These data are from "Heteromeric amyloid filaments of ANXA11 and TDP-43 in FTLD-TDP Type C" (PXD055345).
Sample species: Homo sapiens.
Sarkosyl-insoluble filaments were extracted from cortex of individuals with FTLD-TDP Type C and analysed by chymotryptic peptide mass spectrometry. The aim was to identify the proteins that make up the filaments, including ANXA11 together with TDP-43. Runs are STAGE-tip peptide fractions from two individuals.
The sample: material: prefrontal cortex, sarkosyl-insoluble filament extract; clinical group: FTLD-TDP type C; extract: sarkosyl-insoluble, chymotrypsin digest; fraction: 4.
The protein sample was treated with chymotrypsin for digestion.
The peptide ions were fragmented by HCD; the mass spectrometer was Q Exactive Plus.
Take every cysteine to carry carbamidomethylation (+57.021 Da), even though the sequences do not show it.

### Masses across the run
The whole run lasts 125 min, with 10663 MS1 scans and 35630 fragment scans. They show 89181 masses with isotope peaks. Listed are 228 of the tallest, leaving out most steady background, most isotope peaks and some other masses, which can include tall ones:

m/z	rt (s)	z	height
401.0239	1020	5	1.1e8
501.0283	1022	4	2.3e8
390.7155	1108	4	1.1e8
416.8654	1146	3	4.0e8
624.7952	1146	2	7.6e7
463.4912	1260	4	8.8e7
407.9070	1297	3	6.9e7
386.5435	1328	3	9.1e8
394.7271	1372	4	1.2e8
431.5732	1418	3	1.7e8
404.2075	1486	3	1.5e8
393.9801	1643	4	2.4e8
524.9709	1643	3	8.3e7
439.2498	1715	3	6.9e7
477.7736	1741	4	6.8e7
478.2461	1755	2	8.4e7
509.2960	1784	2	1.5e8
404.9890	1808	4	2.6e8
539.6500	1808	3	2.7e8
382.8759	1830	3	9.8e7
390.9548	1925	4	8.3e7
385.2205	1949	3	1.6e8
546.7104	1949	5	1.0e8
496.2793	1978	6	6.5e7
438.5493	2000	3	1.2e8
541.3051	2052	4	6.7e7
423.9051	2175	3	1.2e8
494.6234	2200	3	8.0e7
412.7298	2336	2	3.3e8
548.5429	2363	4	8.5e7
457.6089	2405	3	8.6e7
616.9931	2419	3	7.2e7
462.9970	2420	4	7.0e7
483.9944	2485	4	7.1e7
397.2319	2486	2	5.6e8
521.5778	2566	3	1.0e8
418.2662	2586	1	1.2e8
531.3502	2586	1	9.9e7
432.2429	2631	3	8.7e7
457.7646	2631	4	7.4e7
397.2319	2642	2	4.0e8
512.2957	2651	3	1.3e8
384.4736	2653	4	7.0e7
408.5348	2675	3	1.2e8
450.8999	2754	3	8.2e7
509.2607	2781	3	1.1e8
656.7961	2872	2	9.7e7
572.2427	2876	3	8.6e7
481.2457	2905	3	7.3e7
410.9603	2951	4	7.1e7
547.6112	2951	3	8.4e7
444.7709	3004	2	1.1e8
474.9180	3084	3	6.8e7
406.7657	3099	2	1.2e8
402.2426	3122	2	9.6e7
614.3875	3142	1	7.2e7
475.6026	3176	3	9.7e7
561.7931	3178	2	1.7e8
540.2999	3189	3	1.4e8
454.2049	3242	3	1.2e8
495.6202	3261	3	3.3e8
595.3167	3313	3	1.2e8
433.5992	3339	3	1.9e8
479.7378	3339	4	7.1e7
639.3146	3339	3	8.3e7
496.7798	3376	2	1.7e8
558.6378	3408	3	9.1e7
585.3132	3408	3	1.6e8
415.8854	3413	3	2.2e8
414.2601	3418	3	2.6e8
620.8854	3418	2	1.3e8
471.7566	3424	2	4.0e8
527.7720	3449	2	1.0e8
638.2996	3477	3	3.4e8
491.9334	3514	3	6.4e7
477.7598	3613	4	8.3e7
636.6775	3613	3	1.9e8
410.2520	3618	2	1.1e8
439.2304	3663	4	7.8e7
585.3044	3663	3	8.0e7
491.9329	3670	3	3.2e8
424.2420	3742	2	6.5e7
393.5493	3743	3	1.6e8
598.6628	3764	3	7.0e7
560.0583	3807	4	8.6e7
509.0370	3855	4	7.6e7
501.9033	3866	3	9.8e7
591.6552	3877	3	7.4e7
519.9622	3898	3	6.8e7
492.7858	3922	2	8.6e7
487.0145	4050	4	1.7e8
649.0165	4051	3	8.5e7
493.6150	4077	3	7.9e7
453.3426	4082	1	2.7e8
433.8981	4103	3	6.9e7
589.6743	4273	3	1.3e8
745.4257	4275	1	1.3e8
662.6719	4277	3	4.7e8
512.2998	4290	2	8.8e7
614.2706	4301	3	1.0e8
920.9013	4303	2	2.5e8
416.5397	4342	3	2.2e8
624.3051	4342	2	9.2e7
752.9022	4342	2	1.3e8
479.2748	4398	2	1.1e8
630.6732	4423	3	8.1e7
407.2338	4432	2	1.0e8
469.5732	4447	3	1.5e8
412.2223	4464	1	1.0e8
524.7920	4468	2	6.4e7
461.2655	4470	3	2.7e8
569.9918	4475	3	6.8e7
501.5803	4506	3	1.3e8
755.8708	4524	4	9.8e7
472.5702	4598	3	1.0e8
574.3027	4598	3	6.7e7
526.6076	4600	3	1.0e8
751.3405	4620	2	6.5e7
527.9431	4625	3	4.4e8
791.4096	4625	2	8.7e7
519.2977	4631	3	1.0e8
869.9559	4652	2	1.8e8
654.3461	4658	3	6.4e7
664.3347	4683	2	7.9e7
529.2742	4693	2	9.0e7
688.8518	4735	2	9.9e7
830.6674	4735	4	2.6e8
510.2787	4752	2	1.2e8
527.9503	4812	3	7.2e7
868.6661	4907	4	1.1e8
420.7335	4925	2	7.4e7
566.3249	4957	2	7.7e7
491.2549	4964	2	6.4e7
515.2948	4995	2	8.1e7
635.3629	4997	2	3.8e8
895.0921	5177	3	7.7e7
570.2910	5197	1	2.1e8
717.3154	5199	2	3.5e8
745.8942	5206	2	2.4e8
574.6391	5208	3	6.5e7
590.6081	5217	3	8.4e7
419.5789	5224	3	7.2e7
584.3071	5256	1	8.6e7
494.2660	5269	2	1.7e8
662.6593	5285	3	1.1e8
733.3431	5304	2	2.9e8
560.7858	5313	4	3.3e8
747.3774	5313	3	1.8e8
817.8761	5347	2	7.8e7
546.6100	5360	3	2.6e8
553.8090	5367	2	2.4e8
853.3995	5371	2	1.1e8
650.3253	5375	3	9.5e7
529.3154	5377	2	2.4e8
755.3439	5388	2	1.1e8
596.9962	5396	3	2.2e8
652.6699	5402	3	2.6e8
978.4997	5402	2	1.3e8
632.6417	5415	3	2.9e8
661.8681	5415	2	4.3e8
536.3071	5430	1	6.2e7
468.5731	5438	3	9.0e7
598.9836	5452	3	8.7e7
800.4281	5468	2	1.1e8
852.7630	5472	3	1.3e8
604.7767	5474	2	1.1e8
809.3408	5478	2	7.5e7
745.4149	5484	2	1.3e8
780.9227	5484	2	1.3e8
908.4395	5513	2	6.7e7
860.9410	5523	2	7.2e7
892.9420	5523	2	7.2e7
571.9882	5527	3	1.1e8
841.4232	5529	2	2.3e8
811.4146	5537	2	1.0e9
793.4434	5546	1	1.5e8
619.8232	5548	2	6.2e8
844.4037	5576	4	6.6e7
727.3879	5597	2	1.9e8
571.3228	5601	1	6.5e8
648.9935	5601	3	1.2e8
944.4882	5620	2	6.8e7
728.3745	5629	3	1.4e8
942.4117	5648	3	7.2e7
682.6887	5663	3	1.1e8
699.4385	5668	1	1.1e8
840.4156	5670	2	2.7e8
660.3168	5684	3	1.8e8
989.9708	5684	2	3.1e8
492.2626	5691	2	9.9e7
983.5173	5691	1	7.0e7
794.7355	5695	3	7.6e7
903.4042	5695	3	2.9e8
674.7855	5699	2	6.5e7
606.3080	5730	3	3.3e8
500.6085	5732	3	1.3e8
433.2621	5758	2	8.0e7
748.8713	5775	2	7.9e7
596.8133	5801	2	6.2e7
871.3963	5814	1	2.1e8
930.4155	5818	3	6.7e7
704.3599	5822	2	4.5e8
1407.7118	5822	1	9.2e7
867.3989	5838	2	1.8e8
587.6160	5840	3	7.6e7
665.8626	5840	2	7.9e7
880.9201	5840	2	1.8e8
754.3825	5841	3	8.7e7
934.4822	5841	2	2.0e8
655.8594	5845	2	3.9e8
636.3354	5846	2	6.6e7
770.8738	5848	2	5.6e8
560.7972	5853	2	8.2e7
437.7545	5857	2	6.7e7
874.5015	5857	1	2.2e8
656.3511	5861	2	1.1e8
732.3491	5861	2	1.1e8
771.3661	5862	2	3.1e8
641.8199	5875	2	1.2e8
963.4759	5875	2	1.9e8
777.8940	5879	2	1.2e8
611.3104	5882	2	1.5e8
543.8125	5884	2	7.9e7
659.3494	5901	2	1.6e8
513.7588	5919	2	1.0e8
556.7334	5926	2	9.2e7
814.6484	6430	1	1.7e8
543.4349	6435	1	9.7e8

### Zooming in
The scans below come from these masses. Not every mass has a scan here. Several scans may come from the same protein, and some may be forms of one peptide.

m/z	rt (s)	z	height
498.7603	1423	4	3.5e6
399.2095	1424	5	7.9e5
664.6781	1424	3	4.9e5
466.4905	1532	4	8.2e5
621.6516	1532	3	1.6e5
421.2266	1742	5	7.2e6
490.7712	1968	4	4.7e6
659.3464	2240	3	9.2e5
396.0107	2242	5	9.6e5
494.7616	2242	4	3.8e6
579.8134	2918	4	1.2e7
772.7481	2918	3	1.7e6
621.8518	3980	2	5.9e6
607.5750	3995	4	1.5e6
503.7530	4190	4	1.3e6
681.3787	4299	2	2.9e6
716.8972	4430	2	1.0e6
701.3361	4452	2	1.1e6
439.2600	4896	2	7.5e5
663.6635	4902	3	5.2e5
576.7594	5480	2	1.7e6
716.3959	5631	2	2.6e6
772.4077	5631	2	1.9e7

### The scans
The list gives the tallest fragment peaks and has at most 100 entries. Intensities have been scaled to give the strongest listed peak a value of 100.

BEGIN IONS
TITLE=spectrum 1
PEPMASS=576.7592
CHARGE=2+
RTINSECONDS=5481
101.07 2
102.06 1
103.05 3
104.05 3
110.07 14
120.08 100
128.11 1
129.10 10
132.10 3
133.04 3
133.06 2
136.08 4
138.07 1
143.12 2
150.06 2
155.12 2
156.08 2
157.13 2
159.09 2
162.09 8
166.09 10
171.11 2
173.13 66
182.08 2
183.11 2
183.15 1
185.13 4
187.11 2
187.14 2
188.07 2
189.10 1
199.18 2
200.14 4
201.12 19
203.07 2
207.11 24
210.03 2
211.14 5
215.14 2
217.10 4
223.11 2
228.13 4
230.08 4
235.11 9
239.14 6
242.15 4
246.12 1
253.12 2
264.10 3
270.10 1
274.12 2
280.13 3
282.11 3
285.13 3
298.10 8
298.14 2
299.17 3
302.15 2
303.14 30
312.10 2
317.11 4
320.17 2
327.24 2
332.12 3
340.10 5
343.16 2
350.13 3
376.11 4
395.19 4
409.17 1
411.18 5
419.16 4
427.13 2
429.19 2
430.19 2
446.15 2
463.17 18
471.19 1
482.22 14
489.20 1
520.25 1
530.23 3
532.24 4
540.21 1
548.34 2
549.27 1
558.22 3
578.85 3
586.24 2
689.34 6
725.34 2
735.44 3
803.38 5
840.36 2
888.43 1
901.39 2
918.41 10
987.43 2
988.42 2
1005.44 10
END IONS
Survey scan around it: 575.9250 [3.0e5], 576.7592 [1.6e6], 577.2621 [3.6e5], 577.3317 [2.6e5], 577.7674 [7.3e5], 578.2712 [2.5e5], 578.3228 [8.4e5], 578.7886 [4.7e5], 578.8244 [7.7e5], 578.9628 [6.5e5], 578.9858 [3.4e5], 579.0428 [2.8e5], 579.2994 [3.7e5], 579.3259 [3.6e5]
Labelled peaks: 166.09 -> y1 +F, 303.14 -> y2 +H, 463.17 -> y3 +C, 689.34 -> y5 +IL, 803.38 -> y6 +N, 918.41 -> y7 +D, 1005.44 -> y8 +S, 235.11 -> b2 +FS, 350.13 -> b3 +D, 987.43 -> b8, 285.13 -> y2-H2O, 901.39 -> y7-NH3, 988.42 -> y8-NH3, 217.10 -> b2-H2O, 332.12 -> b3-H2O, 207.11 -> a2, 200.14 -> int(NI-CO), 203.07 -> int(SD), 228.13 -> int(NI), 230.08 -> int(DN), 246.12 -> int(LC-CO), 270.10 -> int(CH-CO), 274.12 -> int(LC), 298.10 -> int(CH), 317.11 -> int(SDN), 343.16 -> int(DNI), 411.18 -> int(LCH), 430.19 -> int(SDNI), 110.07 -> Imm-H, 120.08 -> Imm-F, 133.04 -> Imm-C(cam)
Sequences that fit: {"FSDNILCHF": "near certain, 99%"}
Source protein: Mitochondrial 2-oxoglutarate/malate carrier protein (SLC25A11, Q02978)

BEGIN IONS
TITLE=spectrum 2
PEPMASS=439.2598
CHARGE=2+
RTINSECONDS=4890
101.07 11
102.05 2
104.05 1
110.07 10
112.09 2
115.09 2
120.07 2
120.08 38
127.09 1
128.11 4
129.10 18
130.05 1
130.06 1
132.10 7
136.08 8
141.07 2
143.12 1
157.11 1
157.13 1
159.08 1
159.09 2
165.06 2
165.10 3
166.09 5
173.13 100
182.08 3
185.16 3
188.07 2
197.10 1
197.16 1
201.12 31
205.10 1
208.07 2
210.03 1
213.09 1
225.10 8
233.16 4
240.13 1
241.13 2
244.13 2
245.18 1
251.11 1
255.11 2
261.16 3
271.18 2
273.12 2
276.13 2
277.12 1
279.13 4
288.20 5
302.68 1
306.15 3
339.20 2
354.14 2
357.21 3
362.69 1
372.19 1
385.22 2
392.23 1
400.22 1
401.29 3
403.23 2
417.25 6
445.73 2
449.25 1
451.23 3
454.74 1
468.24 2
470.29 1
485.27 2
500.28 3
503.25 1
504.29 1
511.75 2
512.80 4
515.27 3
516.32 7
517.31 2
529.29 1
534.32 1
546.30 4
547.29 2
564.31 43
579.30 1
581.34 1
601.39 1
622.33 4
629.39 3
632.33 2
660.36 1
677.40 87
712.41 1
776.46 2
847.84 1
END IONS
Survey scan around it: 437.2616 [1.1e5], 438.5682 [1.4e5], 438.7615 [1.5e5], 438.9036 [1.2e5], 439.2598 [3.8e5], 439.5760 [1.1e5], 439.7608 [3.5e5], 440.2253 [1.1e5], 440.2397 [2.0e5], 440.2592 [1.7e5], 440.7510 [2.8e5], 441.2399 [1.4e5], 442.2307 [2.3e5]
Labelled peaks: 132.10 -> y1 +L, 288.20 -> y2 +R, 417.25 -> y3 +E, 564.31 -> y4 +F, 677.40 -> y5 +L, 339.20 -> y5²⁺, 776.46 -> y6 +V, 201.12 -> b2 +TV, 271.18 -> y2-NH3, 400.22 -> y3-NH3, 546.30 -> y4-H2O, 660.36 -> y5-NH3, 173.13 -> a2, 233.16 -> int(LF-CO), 261.16 -> int(LF), 277.12 -> int(FE), 102.05 -> Imm-E, 112.09 -> Imm-R-NH3, 120.08 -> Imm-F
Sequences that fit: {"TVLFERL": "near certain, 98%"}
Source protein: Mitochondrial 2-oxoglutarate/malate carrier protein (SLC25A11, Q02978) (or a close relative)

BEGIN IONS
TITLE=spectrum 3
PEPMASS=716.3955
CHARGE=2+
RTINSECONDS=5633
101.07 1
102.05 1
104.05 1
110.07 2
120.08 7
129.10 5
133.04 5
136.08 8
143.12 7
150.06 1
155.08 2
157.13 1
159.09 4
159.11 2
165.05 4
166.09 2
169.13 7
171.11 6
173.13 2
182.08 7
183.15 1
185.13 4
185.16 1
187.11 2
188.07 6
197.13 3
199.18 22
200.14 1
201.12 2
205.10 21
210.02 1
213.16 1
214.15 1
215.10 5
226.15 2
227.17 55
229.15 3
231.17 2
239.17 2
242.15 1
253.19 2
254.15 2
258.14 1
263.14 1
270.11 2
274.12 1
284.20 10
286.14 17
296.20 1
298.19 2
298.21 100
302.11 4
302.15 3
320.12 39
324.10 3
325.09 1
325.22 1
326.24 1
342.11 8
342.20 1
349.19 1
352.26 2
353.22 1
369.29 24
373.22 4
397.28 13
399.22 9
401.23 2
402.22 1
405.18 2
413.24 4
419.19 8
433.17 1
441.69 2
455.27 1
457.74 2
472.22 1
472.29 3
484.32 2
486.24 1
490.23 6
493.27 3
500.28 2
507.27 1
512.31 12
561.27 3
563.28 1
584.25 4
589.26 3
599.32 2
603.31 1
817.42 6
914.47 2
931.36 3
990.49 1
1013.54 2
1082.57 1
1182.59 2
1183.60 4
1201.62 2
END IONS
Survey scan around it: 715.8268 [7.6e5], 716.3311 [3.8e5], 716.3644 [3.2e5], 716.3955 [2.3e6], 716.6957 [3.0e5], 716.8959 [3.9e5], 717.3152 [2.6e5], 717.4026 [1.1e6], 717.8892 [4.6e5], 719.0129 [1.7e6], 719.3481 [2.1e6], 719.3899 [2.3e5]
Labelled peaks: 231.17 -> y2 +VL, 603.31 -> y11²⁺, 227.17 -> b2 +II, 342.20 -> b3 +D, 817.42 -> b7, 914.47 -> b8 +P, 457.74 -> b8²⁺, 1013.54 -> b9 +V, 507.27 -> b9²⁺, 1201.62 -> b11 +ST, 213.16 -> y2-H2O, 1082.57 -> b10-H2O, 1183.60 -> b11-H2O, 199.18 -> a2, 120.08 -> Imm-F
Sequences that fit: {"IIDRGFDPVSTVL": "likely, 65%"}
Source protein: Syntaxin-binding protein 3 (STXBP3, O00186), if the peptide is right

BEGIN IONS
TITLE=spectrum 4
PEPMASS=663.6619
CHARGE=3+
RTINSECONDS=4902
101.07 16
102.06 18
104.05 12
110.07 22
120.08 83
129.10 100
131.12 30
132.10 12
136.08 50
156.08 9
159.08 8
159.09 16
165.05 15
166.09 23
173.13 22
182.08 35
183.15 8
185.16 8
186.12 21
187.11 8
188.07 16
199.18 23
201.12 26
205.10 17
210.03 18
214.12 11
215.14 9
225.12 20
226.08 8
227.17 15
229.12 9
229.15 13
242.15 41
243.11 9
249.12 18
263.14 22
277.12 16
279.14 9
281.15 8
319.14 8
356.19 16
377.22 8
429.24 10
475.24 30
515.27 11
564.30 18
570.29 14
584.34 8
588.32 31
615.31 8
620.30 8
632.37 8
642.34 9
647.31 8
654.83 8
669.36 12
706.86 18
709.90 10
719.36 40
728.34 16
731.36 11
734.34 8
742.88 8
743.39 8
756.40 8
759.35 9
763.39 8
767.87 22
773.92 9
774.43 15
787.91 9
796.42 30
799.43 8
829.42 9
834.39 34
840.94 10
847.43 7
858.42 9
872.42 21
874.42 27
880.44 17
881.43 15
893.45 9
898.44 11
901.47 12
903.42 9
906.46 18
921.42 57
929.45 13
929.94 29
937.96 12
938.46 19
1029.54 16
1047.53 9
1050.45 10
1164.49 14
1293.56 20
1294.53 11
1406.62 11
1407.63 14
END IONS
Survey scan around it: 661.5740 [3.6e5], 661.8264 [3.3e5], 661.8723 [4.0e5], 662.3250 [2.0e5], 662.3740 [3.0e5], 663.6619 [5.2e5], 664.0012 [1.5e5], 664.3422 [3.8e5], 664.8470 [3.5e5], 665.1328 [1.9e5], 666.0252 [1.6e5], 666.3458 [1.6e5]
Labelled peaks: 205.10 -> y1 +W, 319.14 -> y2 +N, 475.24 -> y3 +R, 588.32 -> y4 +I, 719.36 -> y5 +M, 834.39 -> y6 +D, 921.42 -> y7 +S, 1293.56 -> y10 +ENE, 767.87 -> y12²⁺ +KI, 874.42 -> y14²⁺ +NV, 938.46 -> y15²⁺ +Q, 242.15 -> b2 +IQ, 356.19 -> b3 +N, 903.42 -> y7-H2O, 759.35 -> y12-NH3²⁺, 929.45 -> y15-H2O²⁺, 929.94 -> y15-NH3²⁺, 225.12 -> b2-NH3, 101.07 -> Imm-Q, 102.06 -> Imm-E, 104.05 -> Imm-M, 159.09 -> Imm-W
Sequences that fit: {"IQNVKIENESDMIRNW": "very likely, 90%"}
Source protein: Syntaxin-binding protein 3 (STXBP3, O00186)

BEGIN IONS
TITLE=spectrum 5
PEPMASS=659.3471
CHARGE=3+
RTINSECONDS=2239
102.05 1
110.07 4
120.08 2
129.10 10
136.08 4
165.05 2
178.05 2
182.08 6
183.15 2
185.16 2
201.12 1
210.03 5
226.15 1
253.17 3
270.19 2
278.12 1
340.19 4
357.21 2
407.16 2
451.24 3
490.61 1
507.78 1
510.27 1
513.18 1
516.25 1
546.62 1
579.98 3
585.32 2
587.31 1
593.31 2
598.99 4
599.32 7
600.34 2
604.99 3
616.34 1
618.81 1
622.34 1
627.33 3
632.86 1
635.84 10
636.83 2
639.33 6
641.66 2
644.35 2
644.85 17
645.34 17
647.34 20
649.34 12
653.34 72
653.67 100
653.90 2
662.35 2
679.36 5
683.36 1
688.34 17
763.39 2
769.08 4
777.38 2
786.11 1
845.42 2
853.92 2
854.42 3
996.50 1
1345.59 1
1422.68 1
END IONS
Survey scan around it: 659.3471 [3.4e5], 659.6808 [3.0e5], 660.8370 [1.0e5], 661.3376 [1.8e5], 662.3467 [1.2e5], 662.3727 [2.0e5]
Labelled peaks: 182.08 -> y1 +Y, 679.36 -> y5, 340.19 -> y5²⁺, 616.34 -> y10²⁺, 644.85 -> y11²⁺ +G, 853.92 -> y15²⁺, 270.19 -> b2 +IR, 201.12 -> b3²⁺ +M, 688.34 -> b6 +TAD, 451.24 -> b8²⁺ +GR, 507.78 -> b9²⁺ +L, 649.34 -> b12²⁺ +PAD, 635.84 -> y11-H2O²⁺, 845.42 -> y15-NH3²⁺, 253.17 -> b2-NH3, 653.34 -> precursor-H2O³⁺, 653.67 -> precursor-NH3³⁺, 136.08 -> Imm-Y, 854.42 -> y15²⁺ 13C
Sequences that fit: {"IRMTADGRLPADQRRGY": "near certain, 99%"}
Source protein: Mitochondrial 2-oxoglutarate/malate carrier protein (SLC25A11, Q02978)

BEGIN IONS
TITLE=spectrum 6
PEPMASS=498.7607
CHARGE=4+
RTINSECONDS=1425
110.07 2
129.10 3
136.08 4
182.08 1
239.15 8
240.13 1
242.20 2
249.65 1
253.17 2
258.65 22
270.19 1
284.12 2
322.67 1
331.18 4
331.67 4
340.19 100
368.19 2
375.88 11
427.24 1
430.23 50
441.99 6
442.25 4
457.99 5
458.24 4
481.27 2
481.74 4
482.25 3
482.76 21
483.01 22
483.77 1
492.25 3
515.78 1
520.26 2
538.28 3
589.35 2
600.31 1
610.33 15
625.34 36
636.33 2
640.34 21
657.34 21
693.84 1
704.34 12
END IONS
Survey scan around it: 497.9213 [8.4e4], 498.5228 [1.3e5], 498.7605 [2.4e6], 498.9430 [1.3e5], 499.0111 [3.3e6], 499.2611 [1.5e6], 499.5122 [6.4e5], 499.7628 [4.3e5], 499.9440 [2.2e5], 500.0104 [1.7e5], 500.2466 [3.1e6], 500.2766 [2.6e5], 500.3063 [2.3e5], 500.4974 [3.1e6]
Against scan 5, this peptide measures about 15.99 Da heavier. Shared peaks include that scan's b2, y1 and y5²⁺. Moved by the same mass, divided by the ion's charge: scan 5's b6 to 704.34, b9²⁺ to 515.78, b12²⁺ to 657.34.
Labelled peaks: 182.08 -> y1 +Y, 340.19 -> y5²⁺, 481.74 -> y8²⁺ +PAD, 538.28 -> y9²⁺ +L, 430.23 -> y11³⁺ +GR, 492.25 -> y13³⁺ +AD, 270.19 -> b2 +IR, 704.34 -> b6, 515.78 -> b9²⁺ +GRL, 657.34 -> b12²⁺ +PAD, 331.67 -> y5-NH3²⁺, 636.33 -> y11-NH3²⁺, 693.84 -> y12-NH3²⁺, 253.17 -> b2-NH3, 640.34 -> b6-CH4SO, 242.20 -> a2, 482.76 -> precursor-CH4SO⁴⁺, 284.12 -> int(PAD), 136.08 -> Imm-Y, 483.01 -> precursor-CH4SO⁴⁺ 13C
Sequences that fit: {"IRM(ox)TADGRLPADQRRGY": "very likely, 90%"}
Source protein: Mitochondrial 2-oxoglutarate/malate carrier protein (SLC25A11, Q02978)

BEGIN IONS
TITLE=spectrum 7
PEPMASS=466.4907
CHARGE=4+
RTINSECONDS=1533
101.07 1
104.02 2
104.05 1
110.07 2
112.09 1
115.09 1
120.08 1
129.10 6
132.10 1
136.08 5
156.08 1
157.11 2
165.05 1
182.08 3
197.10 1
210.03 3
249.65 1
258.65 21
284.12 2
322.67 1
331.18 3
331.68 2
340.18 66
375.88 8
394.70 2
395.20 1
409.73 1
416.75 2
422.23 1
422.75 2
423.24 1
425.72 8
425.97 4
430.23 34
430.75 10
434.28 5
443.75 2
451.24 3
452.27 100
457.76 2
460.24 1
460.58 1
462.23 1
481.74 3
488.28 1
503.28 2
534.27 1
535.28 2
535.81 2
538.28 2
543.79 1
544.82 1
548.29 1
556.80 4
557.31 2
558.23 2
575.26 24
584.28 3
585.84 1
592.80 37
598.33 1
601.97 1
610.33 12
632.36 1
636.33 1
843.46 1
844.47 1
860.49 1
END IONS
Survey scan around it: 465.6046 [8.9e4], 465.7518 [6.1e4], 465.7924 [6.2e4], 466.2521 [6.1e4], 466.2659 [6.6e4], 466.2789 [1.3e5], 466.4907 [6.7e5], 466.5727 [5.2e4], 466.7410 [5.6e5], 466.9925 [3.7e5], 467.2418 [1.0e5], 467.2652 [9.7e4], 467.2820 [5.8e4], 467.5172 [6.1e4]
Against scan 5, this peptide measures about 113.09 Da lighter. Recurring here: that scan's y1 and y5²⁺. Shifted by that mass, divided by the ion's charge: that scan's b6 to 575.26 (b5 here), b8²⁺ to 394.70 (b7²⁺ here), b9²⁺ to 451.24 (b8²⁺ here), b12²⁺ to 592.80 (b11²⁺ here).
Labelled peaks: 182.08 -> y1 +Y, 395.20 -> y3 +RG, 340.18 -> y5²⁺ +QR, 481.74 -> y8²⁺ +PAD, 538.28 -> y9²⁺ +L, 430.23 -> y11³⁺ +GR, 460.24 -> b4, 575.26 -> b5 +D, 394.70 -> b7²⁺ +GR, 451.24 -> b8²⁺ +L, 535.28 -> b10²⁺ +PA, 592.80 -> b11²⁺ +D, 331.68 -> y5-NH3²⁺, 636.33 -> y11-NH3²⁺, 558.23 -> b5-NH3, 584.28 -> b11-NH3²⁺, 462.23 -> precursor-NH3⁴⁺, 284.12 -> int(PAD), 101.07 -> Imm-Q, 104.05 -> Imm-M, 112.09 -> Imm-R-NH3, 136.08 -> Imm-Y
Sequences that fit: {"RMTADGRLPADQRRGY": "near certain, 99%"}
Source protein: Mitochondrial 2-oxoglutarate/malate carrier protein (SLC25A11, Q02978)

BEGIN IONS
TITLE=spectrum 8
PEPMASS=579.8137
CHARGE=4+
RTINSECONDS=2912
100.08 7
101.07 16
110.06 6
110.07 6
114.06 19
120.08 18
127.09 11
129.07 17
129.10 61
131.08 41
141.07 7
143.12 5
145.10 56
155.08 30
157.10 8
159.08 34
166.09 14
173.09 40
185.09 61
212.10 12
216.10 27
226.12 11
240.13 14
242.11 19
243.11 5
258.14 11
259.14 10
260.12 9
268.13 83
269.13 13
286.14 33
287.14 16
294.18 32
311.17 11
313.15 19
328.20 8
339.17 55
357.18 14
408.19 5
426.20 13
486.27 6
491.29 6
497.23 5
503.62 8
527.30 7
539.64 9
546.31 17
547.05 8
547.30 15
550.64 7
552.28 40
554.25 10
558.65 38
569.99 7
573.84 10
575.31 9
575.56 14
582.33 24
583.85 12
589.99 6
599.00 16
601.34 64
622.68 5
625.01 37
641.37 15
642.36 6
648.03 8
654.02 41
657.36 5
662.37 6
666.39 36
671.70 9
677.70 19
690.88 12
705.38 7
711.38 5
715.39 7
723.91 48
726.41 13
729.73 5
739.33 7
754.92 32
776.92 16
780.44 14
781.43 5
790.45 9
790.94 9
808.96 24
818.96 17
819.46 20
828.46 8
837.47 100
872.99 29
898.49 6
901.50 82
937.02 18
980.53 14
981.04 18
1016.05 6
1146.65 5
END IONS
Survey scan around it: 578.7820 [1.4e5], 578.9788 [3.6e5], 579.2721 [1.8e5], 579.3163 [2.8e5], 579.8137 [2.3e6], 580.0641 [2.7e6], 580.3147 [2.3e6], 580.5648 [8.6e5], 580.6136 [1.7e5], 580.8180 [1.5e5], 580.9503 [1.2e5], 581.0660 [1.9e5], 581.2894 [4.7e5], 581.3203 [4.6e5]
Labelled peaks: 166.09 -> y1 +F, 294.18 -> y2 +K, 573.84 -> y10²⁺, 666.39 -> y12²⁺ +GK, 723.91 -> y13²⁺ +D, 780.44 -> y14²⁺ +I, 808.96 -> y15²⁺ +G, 539.64 -> y15³⁺, 837.47 -> y16²⁺ +G, 558.65 -> y16³⁺, 872.99 -> y17²⁺ +A, 582.33 -> y17³⁺, 901.50 -> y18²⁺ +G, 601.34 -> y18³⁺, 937.02 -> y19²⁺ +A, 625.01 -> y19³⁺, 980.53 -> y20²⁺ +S, 654.02 -> y20³⁺, 1016.05 -> y21²⁺ +A, 677.70 -> y21³⁺, 711.38 -> y22³⁺ +T, 114.06 -> b1 +(ac)-A, 185.09 -> b2 +A, 286.14 -> b3 +T, 357.18 -> b4 +A, 715.39 -> y13-NH3²⁺, 828.46 -> y16-H2O²⁺, 268.13 -> b3-H2O, 339.17 -> b4-H2O, 426.20 -> b5-H2O, 497.23 -> b6-H2O, 554.25 -> b7-H2O, 739.33 -> b10-H2O, 157.10 -> a2, 258.14 -> a3, 575.31 -> precursor-H2O⁴⁺, 575.56 -> precursor-NH3⁴⁺, 101.07 -> int(AG-CO), 129.07 -> int(AG), 131.08 -> int(AS-CO), 141.07 -> int(AS-H2O), 145.10 -> int(AT-CO), 155.08 -> int(AT-H2O), 159.08 -> int(AS), 173.09 -> int(AT), 216.10 -> int(SAG), 242.11 -> int(TAS-H2O), 243.11 -> int(GAGG), 260.12 -> int(TAS), 287.14 -> int(ASAG), 120.08 -> Imm-F, 981.04 -> y20²⁺ 13C
Sequences that fit: {"(ac)-AATASAGAGGIDGKPRTSPKSVKF": "near certain, 99%"}
Source protein: Mitochondrial 2-oxoglutarate/malate carrier protein (SLC25A11, Q02978)

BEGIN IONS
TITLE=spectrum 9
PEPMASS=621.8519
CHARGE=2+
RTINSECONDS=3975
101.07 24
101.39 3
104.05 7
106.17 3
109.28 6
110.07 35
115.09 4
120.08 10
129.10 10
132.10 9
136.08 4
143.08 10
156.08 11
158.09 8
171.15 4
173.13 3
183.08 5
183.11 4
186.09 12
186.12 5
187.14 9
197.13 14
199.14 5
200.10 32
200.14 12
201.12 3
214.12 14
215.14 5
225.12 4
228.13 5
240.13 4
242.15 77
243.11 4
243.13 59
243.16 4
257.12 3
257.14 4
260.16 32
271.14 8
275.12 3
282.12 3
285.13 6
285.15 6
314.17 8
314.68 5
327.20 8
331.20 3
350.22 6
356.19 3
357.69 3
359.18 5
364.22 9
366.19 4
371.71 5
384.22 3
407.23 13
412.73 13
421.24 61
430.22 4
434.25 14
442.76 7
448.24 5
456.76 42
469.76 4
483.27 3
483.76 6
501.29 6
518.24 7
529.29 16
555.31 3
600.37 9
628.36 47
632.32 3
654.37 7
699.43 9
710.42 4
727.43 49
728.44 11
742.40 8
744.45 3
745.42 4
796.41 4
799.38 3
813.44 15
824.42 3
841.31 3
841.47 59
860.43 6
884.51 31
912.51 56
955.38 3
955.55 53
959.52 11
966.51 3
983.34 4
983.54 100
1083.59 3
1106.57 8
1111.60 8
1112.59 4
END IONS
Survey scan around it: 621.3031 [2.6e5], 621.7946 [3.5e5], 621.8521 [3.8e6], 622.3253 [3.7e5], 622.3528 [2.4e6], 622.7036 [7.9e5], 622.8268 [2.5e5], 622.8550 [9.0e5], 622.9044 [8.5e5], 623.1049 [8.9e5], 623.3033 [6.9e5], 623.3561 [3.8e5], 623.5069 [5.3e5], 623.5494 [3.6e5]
Labelled peaks: 132.10 -> y1 +L, 260.16 -> y2 +Q, 331.20 -> y3 +A, 884.51 -> y9, 359.18 -> b3 +MAR, 430.22 -> b4 +A, 529.29 -> b5 +V, 628.36 -> b6 +V, 314.68 -> b6²⁺, 727.43 -> b7 +V, 364.22 -> b7²⁺, 841.47 -> b8 +N, 421.24 -> b8²⁺, 912.51 -> b9 +A, 456.76 -> b9²⁺, 983.54 -> b10 +A, 1111.60 -> b11 +Q, 242.15 -> y2-H2O, 243.13 -> y2-NH3, 314.17 -> y3-NH3, 384.22 -> y4-H2O, 412.73 -> b8-NH3²⁺, 448.24 -> b9-NH3²⁺, 966.51 -> b10-NH3, 483.27 -> b10-H2O²⁺, 483.76 -> b10-NH3²⁺, 501.29 -> a5, 600.37 -> a6, 699.43 -> a7, 955.55 -> a10, 115.09 -> int(AA-CO), 143.08 -> int(AA), 158.09 -> int(NA-CO), 171.15 -> int(VV-CO), 186.09 -> int(NA), 186.12 -> int(VN-CO), 199.14 -> int(VV), 200.10 -> int(AQ), 214.12 -> int(VN), 271.14 -> int(AAQ), 285.15 -> int(VNA), 356.19 -> int(VNAA), 101.07 -> Imm-Q, 104.05 -> Imm-M
Sequences that fit: {"MARAVVVNAAQL": "near certain, 99%"}
Source protein: Mitochondrial 2-oxoglutarate/malate carrier protein (SLC25A11, Q02978)

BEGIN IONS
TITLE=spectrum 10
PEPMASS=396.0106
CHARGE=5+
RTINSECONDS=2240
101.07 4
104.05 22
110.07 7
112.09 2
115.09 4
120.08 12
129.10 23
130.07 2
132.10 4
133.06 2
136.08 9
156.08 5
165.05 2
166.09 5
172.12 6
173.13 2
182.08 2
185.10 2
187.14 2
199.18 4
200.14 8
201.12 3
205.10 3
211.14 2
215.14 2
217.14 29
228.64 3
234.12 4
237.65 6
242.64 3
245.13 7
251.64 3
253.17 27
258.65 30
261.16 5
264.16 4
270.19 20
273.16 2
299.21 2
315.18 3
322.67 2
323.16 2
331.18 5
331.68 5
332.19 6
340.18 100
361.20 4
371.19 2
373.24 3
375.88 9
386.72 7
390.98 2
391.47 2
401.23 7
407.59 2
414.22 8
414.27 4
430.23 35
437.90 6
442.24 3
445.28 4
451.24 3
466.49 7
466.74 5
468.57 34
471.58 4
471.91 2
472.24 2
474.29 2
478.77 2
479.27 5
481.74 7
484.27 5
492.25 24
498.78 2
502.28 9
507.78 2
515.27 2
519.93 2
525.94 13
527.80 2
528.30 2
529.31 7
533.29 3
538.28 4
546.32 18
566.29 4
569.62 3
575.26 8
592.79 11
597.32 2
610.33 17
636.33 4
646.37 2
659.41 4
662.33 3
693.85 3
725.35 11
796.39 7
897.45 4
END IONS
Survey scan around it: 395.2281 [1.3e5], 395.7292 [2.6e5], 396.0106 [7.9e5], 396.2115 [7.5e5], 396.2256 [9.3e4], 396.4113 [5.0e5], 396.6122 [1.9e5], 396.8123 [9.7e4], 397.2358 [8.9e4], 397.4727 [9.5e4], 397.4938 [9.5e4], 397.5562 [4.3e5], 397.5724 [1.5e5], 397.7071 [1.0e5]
Same neutral mass as scan 5, at another charge and at about the same time. The peaks in common include scan 5's b2, b3²⁺, b8²⁺, b9²⁺, y1 and y5²⁺.
Labelled peaks: 182.08 -> y1 +Y, 340.18 -> y5²⁺, 481.74 -> y8²⁺ +PAD, 538.28 -> y9²⁺ +L, 430.23 -> y11³⁺ +GR, 468.57 -> y12³⁺ +D, 492.25 -> y13³⁺ +A, 525.94 -> y14³⁺ +T, 569.62 -> y15³⁺ +M, 270.19 -> b2 +IR, 401.23 -> b3 +M, 201.12 -> b3²⁺, 502.28 -> b4 +T, 251.64 -> b4²⁺, 451.24 -> b8²⁺, 507.78 -> b9²⁺ +L, 662.33 -> y5-NH3, 331.68 -> y5-NH3²⁺, 636.33 -> y11-NH3²⁺, 693.85 -> y12-NH3²⁺, 253.17 -> b2-NH3, 484.27 -> b4-H2O, 242.64 -> b4-H2O²⁺, 442.24 -> b8-H2O²⁺, 498.78 -> b9-H2O²⁺, 373.24 -> a3, 474.29 -> a4, 211.14 -> int(LP), 101.07 -> Imm-Q, 104.05 -> Imm-M, 112.09 -> Imm-R-NH3, 136.08 -> Imm-Y
Sequences that fit: {"IRMTADGRLPADQRRGY": "near certain, 99%"}
Source protein: Mitochondrial 2-oxoglutarate/malate carrier protein (SLC25A11, Q02978)

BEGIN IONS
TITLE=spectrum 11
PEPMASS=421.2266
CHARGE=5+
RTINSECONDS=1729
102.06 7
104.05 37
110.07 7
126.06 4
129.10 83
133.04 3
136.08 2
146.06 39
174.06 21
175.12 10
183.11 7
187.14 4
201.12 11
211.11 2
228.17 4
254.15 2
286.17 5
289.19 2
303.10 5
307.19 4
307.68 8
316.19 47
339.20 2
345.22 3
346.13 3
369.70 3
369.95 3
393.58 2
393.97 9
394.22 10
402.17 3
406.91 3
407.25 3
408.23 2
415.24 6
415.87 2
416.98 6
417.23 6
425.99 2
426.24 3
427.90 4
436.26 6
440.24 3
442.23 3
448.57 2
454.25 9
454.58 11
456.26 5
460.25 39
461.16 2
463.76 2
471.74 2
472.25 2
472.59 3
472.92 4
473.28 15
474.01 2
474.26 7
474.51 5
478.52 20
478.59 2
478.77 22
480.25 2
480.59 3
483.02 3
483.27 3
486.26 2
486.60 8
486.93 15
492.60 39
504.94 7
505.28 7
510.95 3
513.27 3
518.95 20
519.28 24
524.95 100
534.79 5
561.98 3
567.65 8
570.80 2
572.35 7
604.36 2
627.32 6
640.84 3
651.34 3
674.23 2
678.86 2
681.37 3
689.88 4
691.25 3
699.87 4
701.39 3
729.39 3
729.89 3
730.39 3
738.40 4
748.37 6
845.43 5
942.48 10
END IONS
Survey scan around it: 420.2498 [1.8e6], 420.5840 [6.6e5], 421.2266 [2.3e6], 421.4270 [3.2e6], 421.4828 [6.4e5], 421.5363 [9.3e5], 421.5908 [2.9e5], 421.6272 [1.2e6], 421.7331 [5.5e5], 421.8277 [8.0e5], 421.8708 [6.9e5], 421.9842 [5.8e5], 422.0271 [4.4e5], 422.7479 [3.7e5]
Labelled peaks: no ion series assigned
Sequences that fit: not identified

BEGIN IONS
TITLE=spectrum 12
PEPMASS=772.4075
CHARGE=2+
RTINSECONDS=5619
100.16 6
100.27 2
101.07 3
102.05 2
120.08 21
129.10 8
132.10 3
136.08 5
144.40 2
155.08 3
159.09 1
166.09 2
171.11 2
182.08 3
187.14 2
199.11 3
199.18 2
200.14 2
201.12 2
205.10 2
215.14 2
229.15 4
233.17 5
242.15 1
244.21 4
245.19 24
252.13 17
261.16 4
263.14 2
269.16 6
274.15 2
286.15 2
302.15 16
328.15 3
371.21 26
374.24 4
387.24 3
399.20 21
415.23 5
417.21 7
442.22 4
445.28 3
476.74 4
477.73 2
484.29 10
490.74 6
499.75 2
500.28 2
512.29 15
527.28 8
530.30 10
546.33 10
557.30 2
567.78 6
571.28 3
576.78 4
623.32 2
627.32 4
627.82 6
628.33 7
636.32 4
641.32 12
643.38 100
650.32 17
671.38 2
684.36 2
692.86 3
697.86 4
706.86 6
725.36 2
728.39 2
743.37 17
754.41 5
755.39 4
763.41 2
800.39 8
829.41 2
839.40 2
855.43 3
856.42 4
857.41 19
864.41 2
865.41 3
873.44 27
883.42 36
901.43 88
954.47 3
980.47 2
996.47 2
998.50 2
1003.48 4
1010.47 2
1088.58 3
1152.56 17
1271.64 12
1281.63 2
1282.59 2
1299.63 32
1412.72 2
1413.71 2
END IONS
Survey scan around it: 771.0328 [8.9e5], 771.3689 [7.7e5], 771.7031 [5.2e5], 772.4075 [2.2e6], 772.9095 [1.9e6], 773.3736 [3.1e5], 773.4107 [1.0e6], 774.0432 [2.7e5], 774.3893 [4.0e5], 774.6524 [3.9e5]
Labelled peaks: 132.10 -> y1 +L, 245.19 -> y2 +L, 546.33 -> y5 +PGF, 643.38 -> y6 +P, 286.15 -> b2 +ER, 500.28 -> b4 +LT, 557.30 -> b5 +G, 743.37 -> b7 +AD, 800.39 -> b8 +G, 901.43 -> b9 +T, 499.75 -> b10²⁺ +P, 1152.56 -> b12 +PG, 576.78 -> b12²⁺, 1299.63 -> b13 +F, 650.32 -> b13²⁺, 1412.72 -> b14 +L, 706.86 -> b14²⁺, 725.36 -> b7-H2O, 883.42 -> b9-H2O, 442.22 -> b9-H2O²⁺, 980.47 -> b10-H2O, 490.74 -> b10-H2O²⁺, 567.78 -> b12-H2O²⁺, 1281.63 -> b13-H2O, 1282.59 -> b13-NH3, 641.32 -> b13-H2O²⁺, 697.86 -> b14-H2O²⁺, 102.05 -> a1, 873.44 -> a9, 1271.64 -> a13, 763.41 -> precursor-H2O²⁺, 155.08 -> int(PG), 171.11 -> int(TP-CO), 187.14 -> int(LT-CO), 199.11 -> int(TP), 205.10 -> int(GF), 215.14 -> int(LT), 233.17 -> int(FL-CO), 252.13 -> int(PPG), 261.16 -> int(FL), 302.15 -> int(PGF), 399.20 -> int(PPGF), 415.23 -> int(PGFL), 512.29 -> int(PPGFL), 120.08 -> Imm-F
Sequences that fit: {"ERLTGADGTPPGFLL": "near certain, 99%"}
Source protein: Mitochondrial 2-oxoglutarate/malate carrier protein (SLC25A11, Q02978)

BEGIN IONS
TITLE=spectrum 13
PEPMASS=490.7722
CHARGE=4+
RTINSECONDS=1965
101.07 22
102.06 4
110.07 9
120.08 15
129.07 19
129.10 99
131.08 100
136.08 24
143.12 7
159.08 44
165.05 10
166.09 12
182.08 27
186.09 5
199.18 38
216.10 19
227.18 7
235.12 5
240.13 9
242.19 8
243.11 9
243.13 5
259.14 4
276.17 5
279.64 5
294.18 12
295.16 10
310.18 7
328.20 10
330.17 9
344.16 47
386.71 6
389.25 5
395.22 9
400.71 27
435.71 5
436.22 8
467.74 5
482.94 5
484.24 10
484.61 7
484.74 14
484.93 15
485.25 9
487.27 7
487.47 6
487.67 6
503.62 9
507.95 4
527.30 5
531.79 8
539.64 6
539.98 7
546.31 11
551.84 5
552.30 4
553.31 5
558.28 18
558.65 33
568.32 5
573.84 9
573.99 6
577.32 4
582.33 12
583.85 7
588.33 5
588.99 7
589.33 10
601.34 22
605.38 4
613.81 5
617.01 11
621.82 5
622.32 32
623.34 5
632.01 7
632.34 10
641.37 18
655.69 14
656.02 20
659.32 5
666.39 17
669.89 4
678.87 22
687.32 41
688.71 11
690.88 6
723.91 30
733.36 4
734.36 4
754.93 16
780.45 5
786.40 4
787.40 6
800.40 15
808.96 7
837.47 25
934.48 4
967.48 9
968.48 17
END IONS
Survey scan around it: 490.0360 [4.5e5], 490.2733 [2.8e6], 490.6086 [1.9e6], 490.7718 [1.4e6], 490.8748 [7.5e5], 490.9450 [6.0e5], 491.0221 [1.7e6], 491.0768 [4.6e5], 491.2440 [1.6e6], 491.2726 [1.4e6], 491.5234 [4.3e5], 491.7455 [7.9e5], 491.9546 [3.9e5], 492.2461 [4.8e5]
Relative to scan 8, the neutral mass is about 356.17 Da lighter. The peaks in common include that scan's y13²⁺, y14²⁺, y15²⁺, y15³⁺, y16²⁺, y16³⁺, y17³⁺ and y18³⁺.
Labelled peaks: 166.09 -> y1 +F, 294.18 -> y2 +K, 573.84 -> y10²⁺, 666.39 -> y12²⁺ +GK, 723.91 -> y13²⁺ +D, 482.94 -> y13³⁺, 780.45 -> y14²⁺ +I, 808.96 -> y15²⁺ +G, 539.64 -> y15³⁺, 837.47 -> y16²⁺ +G, 558.65 -> y16³⁺, 582.33 -> y17³⁺ +A, 601.34 -> y18³⁺ +G, 159.08 -> b2 +SA, 216.10 -> b3 +G, 276.17 -> y2-H2O, 131.08 -> a2, 186.09 -> int(GAG), 243.11 -> int(GAGG), 120.08 -> Imm-F, 539.98 -> y15³⁺ 13C
Sequences that fit: {"SAGAGGIDGKPRTSPKSVKF": "near certain, 99%"}
Source protein: Mitochondrial 2-oxoglutarate/malate carrier protein (SLC25A11, Q02978)

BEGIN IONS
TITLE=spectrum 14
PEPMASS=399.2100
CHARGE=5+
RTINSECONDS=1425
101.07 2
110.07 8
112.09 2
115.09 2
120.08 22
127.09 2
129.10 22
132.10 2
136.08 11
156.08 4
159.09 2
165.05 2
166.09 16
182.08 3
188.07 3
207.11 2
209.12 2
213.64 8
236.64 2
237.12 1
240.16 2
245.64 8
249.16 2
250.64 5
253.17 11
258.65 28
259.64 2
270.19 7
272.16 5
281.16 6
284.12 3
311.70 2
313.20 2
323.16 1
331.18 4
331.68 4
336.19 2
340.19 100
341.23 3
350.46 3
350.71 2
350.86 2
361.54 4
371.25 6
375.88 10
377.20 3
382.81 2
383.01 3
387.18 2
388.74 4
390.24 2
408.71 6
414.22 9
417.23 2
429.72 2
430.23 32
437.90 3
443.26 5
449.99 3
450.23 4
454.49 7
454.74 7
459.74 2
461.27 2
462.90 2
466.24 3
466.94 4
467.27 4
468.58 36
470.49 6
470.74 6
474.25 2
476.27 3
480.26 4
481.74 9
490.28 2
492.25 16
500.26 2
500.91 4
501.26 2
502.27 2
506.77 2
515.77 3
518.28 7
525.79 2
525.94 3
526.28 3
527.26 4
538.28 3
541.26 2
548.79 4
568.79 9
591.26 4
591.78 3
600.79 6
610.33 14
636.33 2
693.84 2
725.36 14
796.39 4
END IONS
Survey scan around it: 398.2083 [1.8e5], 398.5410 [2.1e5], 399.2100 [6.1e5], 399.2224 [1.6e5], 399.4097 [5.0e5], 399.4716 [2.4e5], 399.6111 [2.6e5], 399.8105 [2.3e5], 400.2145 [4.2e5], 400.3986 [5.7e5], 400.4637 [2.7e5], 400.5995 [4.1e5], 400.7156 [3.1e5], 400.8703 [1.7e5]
The same neutral mass as scan 6, in a different charge state and at about the same time. Recurring here: scan 6's b2, b9²⁺, y1, y5²⁺, y8²⁺, y9²⁺, y11³⁺ and y13³⁺.
Labelled peaks: 182.08 -> y1 +Y, 340.19 -> y5²⁺, 481.74 -> y8²⁺ +PAD, 538.28 -> y9²⁺ +L, 430.23 -> y11³⁺ +GR, 468.58 -> y12³⁺ +D, 492.25 -> y13³⁺ +A, 525.94 -> y14³⁺ +T, 270.19 -> b2 +IR, 417.23 -> b3 +M(ox), 209.12 -> b3²⁺, 518.28 -> b4 +T, 259.64 -> b4²⁺, 515.77 -> b9²⁺, 331.68 -> y5-NH3²⁺, 636.33 -> y11-NH3²⁺, 693.84 -> y12-NH3²⁺, 253.17 -> b2-NH3, 127.09 -> b2-NH3²⁺, 500.26 -> b4-H2O, 250.64 -> b4-H2O²⁺, 450.23 -> b8-H2O²⁺, 506.77 -> b9-H2O²⁺, 490.28 -> a4, 284.12 -> int(PAD), 101.07 -> Imm-Q, 112.09 -> Imm-R-NH3, 136.08 -> Imm-Y
Sequences that fit: {"IRM(ox)TADGRLPADQRRGY": "near certain, 99%"}
Source protein: Mitochondrial 2-oxoglutarate/malate carrier protein (SLC25A11, Q02978)

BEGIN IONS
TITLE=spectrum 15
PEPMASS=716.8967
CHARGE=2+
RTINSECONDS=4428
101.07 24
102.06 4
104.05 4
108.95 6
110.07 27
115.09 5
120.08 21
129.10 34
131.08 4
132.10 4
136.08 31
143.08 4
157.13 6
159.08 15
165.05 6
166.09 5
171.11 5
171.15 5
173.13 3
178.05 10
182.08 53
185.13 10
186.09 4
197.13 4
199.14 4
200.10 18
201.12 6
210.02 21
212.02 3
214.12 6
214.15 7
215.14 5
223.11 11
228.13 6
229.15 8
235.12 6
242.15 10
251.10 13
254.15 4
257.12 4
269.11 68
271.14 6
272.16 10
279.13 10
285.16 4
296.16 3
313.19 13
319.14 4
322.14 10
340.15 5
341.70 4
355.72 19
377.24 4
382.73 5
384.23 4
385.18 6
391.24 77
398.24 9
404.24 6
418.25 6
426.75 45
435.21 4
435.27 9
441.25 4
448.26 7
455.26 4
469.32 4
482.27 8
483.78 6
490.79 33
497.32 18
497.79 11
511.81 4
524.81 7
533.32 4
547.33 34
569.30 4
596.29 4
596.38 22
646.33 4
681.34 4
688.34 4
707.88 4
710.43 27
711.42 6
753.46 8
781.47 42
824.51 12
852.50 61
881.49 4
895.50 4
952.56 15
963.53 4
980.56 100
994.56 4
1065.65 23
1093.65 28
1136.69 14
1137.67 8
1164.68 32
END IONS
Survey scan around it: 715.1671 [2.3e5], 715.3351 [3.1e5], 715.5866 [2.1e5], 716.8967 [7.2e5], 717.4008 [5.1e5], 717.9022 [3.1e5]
Labelled peaks: 182.08 -> y1 +Y, 269.11 -> y2 +S, 340.15 -> y3 +A, 497.32 -> b5, 596.38 -> b6 +V, 710.43 -> b7 +N, 355.72 -> b7²⁺, 781.47 -> b8 +A, 391.24 -> b8²⁺, 852.50 -> b9 +A, 426.75 -> b9²⁺, 980.56 -> b10 +Q, 490.79 -> b10²⁺, 1093.65 -> b11 +L, 547.33 -> b11²⁺, 1164.68 -> b12 +A, 251.10 -> y2-H2O, 322.14 -> y3-H2O, 382.73 -> b8-NH3²⁺, 418.25 -> b9-NH3²⁺, 963.53 -> b10-NH3, 482.27 -> b10-NH3²⁺, 469.32 -> a5, 824.51 -> a9, 952.56 -> a10, 1065.65 -> a11, 1136.69 -> a12, 115.09 -> int(AA-CO), 131.08 -> int(AS-CO), 143.08 -> int(AA), 157.13 -> int(LA-CO), 159.08 -> int(AS), 171.11 -> int(AV), 171.15 -> int(VV-CO), 185.13 -> int(LA), 186.09 -> int(NA), 199.14 -> int(VV), 200.10 -> int(AQ), 214.12 -> int(VN), 214.15 -> int(QL-CO), 242.15 -> int(QL), 254.15 -> int(LAS-H2O), 257.12 -> int(NAA), 271.14 -> int(AAQ), 272.16 -> int(LAS), 285.16 -> int(VNA), 313.19 -> int(VVN), 384.23 -> int(VVNA), 385.18 -> int(NAAQ), 101.07 -> Imm-Q, 136.08 -> Imm-Y
Sequences that fit: {"ARAVVVNAAQLASY": "near certain, 99%"}
Source protein: Mitochondrial 2-oxoglutarate/malate carrier protein (SLC25A11, Q02978)

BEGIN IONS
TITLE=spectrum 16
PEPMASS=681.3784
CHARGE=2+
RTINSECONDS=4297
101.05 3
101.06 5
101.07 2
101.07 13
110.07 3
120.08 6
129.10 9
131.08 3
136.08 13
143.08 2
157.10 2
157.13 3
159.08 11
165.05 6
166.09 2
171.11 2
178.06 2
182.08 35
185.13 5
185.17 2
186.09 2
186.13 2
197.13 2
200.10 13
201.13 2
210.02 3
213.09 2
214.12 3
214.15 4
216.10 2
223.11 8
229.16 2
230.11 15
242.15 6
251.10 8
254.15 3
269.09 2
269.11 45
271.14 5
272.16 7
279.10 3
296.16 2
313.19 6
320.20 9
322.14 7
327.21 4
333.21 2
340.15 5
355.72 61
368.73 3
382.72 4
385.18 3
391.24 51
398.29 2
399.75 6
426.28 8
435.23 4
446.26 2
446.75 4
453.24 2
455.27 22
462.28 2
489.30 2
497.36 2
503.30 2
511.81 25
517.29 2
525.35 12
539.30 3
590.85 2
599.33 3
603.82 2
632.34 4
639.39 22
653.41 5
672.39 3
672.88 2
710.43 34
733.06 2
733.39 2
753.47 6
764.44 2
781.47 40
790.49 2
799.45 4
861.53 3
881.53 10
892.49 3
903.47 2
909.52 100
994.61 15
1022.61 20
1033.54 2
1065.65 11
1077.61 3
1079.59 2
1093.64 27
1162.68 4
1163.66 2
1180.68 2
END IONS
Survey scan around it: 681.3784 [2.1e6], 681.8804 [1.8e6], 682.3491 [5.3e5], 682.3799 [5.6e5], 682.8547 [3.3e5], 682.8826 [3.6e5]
Relative to scan 15, the neutral mass is about 71.04 Da lighter. Shared peaks include that scan's y1, y2 and y3. Moved by the same mass, divided by the ion's charge: that scan's b5 to 426.28 (b4 here), b6 to 525.35 (b5 here), b7 to 639.39 (b6 here), b7²⁺ to 320.20 (b6²⁺ here), b8 to 710.43 (b7 here).
Labelled peaks: 182.08 -> y1 +Y, 269.11 -> y2 +S, 340.15 -> y3 +A, 327.21 -> b3 +RAV, 426.28 -> b4 +V, 525.35 -> b5 +V, 639.39 -> b6 +N, 320.20 -> b6²⁺, 710.43 -> b7 +A, 355.72 -> b7²⁺, 781.47 -> b8 +A, 391.24 -> b8²⁺, 909.52 -> b9 +Q, 455.27 -> b9²⁺, 1022.61 -> b10 +L, 511.81 -> b10²⁺, 1093.64 -> b11 +A, 1180.68 -> b12 +S, 251.10 -> y2-H2O, 322.14 -> y3-H2O, 435.23 -> y4-H2O, 764.44 -> b8-NH3, 382.72 -> b8-NH3²⁺, 892.49 -> b9-NH3, 446.26 -> b9-H2O²⁺, 446.75 -> b9-NH3²⁺, 1162.68 -> b12-H2O, 753.47 -> a8, 881.53 -> a9, 994.61 -> a10, 1065.65 -> a11, 131.08 -> int(AS-CO), 157.13 -> int(LA-CO), 159.08 -> int(AS), 185.13 -> int(LA), 200.10 -> int(AQ), 214.12 -> int(VN), 214.15 -> int(QL-CO), 242.15 -> int(QL), 254.15 -> int(LAS-H2O), 271.14 -> int(AAQ), 272.16 -> int(LAS), 313.19 -> int(VVN), 385.18 -> int(NAAQ), 136.08 -> Imm-Y
Sequences that fit: {"RAVVVNAAQLASY": "near certain, 99%"}
Source protein: Mitochondrial 2-oxoglutarate/malate carrier protein (SLC25A11, Q02978)

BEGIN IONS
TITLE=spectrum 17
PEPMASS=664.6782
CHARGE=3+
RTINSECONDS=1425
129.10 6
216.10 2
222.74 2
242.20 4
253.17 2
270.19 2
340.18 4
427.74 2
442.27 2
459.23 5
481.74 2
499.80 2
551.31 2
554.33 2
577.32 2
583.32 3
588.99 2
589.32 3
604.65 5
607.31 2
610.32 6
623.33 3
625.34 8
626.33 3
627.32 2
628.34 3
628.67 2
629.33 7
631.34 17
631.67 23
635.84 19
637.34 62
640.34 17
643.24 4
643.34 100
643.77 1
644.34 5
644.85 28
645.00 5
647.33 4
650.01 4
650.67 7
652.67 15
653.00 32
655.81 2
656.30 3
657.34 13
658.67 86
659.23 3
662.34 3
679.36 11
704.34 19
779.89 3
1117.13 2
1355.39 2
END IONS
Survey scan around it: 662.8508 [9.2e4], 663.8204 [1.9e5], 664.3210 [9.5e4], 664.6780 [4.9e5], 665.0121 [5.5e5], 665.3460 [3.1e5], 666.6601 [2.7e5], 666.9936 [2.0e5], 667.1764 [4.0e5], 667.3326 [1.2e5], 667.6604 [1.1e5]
Same neutral mass as scan 14, at another charge and at about the same time. Shared peaks include scan 14's b2, y5²⁺ and y8²⁺.
Labelled peaks: 551.31 -> y4, 679.36 -> y5 +Q, 340.18 -> y5²⁺, 481.74 -> y8²⁺ +PAD, 644.85 -> y11²⁺ +GRL, 270.19 -> b2 +IR, 704.34 -> b6, 459.23 -> b8²⁺ +GR, 657.34 -> b12²⁺, 662.34 -> y5-NH3, 635.84 -> y11-H2O²⁺, 779.89 -> y14-NH3²⁺, 253.17 -> b2-NH3, 640.34 -> b6-CH4SO, 242.20 -> a2, 643.34 -> precursor-CH4SO³⁺, 658.67 -> precursor-H2O³⁺
Sequences that fit: {"IRM(ox)TADGRLPADQRRGY": "very likely, 90%"}
Source protein: Mitochondrial 2-oxoglutarate/malate carrier protein (SLC25A11, Q02978)

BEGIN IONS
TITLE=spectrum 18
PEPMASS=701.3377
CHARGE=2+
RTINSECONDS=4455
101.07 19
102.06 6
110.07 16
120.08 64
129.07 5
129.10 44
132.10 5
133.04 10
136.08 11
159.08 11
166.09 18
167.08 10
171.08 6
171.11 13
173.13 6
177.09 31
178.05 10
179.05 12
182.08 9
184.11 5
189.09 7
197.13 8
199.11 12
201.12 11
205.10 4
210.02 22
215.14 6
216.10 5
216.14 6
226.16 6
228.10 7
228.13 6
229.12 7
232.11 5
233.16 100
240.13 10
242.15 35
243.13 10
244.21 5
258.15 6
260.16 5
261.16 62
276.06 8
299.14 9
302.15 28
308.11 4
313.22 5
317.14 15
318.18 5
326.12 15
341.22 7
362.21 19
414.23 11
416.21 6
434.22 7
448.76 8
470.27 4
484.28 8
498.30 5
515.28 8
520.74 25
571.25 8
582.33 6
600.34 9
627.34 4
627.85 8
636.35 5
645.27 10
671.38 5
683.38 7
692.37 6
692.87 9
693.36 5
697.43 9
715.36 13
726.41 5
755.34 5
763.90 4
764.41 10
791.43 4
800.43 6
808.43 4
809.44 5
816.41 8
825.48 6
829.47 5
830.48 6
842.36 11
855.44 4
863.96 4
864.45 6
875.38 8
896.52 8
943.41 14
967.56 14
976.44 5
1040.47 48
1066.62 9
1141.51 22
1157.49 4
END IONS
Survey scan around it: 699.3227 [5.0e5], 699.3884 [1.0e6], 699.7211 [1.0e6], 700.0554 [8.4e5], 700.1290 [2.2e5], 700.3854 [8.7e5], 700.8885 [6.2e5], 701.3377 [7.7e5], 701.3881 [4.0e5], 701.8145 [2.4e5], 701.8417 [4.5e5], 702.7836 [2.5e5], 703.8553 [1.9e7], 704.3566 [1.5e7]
Labelled peaks: 166.09 -> y1 +F, 326.12 -> y2 +C, 755.34 -> y6, 842.36 -> y7 +S, 943.41 -> y8 +T, 1040.47 -> y9 +P, 520.74 -> y9²⁺, 1141.51 -> y10 +T, 571.25 -> y10²⁺, 261.16 -> b2 +FI, 362.21 -> b3 +T, 308.11 -> y2-H2O, 233.16 -> a2, 414.23 -> int(PTSK), 600.34 -> int(PTSKSV), 120.08 -> Imm-F, 133.04 -> Imm-C(cam)
Sequences that fit: {"FITPTSKSVDCF": "near certain, 99%"}
Source protein: Syntaxin-binding protein 3 (STXBP3, O00186)

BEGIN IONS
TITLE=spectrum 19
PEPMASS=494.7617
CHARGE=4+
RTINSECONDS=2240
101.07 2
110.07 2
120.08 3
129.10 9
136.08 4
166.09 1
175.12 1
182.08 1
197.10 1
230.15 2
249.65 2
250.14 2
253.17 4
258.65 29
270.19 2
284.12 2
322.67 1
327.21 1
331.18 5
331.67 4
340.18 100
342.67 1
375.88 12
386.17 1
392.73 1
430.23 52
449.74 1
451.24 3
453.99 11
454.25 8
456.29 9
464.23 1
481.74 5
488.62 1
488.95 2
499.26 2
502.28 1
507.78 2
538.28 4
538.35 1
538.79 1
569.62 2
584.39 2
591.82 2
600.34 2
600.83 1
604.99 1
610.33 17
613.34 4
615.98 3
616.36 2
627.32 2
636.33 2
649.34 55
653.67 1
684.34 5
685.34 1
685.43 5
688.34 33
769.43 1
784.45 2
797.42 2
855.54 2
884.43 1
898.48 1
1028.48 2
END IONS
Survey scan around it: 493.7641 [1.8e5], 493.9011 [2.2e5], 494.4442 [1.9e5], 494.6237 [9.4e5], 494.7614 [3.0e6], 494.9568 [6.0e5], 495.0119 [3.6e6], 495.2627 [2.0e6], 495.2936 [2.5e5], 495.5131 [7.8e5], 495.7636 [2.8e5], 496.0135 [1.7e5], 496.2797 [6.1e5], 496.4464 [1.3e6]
The same neutral mass as scan 10, at another charge and at about the same time. Recurring here: that scan's b4, b8²⁺, b9²⁺, y1, y5²⁺, y8²⁺, y11³⁺ and y15³⁺.
Labelled peaks: 182.08 -> y1 +Y, 340.18 -> y5²⁺, 481.74 -> y8²⁺ +PAD, 430.23 -> y11³⁺ +GRL, 569.62 -> y15³⁺, 270.19 -> b2 +IR, 502.28 -> b4 +MT, 688.34 -> b6 +AD, 451.24 -> b8²⁺ +GR, 507.78 -> b9²⁺ +L, 591.82 -> b11²⁺ +PA, 649.34 -> b12²⁺ +D, 331.67 -> y5-NH3²⁺, 636.33 -> y11-NH3²⁺, 253.17 -> b2-NH3, 884.43 -> b8-NH3, 499.26 -> b9-NH3²⁺, 284.12 -> int(PAD), 327.21 -> int(GRL), 101.07 -> Imm-Q, 136.08 -> Imm-Y
Sequences that fit: {"IRMTADGRLPADQRRGY": "near certain, 99%"}
Source protein: Mitochondrial 2-oxoglutarate/malate carrier protein (SLC25A11, Q02978)

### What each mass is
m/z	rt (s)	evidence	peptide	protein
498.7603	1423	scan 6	IRM(ox)TADGRLPADQRRGY	SLC25A11
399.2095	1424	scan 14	IRM(ox)TADGRLPADQRRGY	SLC25A11
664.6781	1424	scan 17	IRM(ox)TADGRLPADQRRGY	SLC25A11
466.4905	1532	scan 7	RMTADGRLPADQRRGY	SLC25A11
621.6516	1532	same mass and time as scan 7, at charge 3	RMTADGRLPADQRRGY	SLC25A11
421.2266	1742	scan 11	unlabelled	-
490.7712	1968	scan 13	SAGAGGIDGKPRTSPKSVKF	SLC25A11
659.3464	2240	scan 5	IRMTADGRLPADQRRGY	SLC25A11
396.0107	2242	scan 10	IRMTADGRLPADQRRGY	SLC25A11
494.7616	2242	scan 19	IRMTADGRLPADQRRGY	SLC25A11
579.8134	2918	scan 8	(ac)-AATASAGAGGIDGKPRTSPKSVKF	SLC25A11
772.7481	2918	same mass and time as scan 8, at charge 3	(ac)-AATASAGAGGIDGKPRTSPKSVKF	SLC25A11
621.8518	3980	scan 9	MARAVVVNAAQL	SLC25A11
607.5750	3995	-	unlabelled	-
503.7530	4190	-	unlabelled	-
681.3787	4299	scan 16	RAVVVNAAQLASY	SLC25A11
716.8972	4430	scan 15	ARAVVVNAAQLASY	SLC25A11
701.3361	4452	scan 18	FITPTSKSVDCF	STXBP3
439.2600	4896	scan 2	TVLFERL	SLC25A11 (or a close relative)
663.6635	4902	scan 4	IQNVKIENESDMIRNW	STXBP3
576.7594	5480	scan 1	FSDNILCHF	SLC25A11
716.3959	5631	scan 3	IIDRGFDPVSTVL (uncertain)	STXBP3, if the peptide is right
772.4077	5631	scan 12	ERLTGADGTPPGFLL	SLC25A11

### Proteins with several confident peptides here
- Scans 1, 2, 5, 6, 7, 8, 9, 10, 12, 13, 14, 15, 16, 17 and 19: 10 peptides of Mitochondrial 2-oxoglutarate/malate carrier protein (SLC25A11, Q02978). These scans cover residues 2-25, 103-121, 145-161, 188-202 and 215-223 of its 314 residues. 1 of the peptides could also come from a close relative.
- Scans 4 and 18: 2 peptides of Syntaxin-binding protein 3 (STXBP3, O00186). These scans cover residues 80-91 and 427-442 of its 592 residues. Scan 3 may belong here too.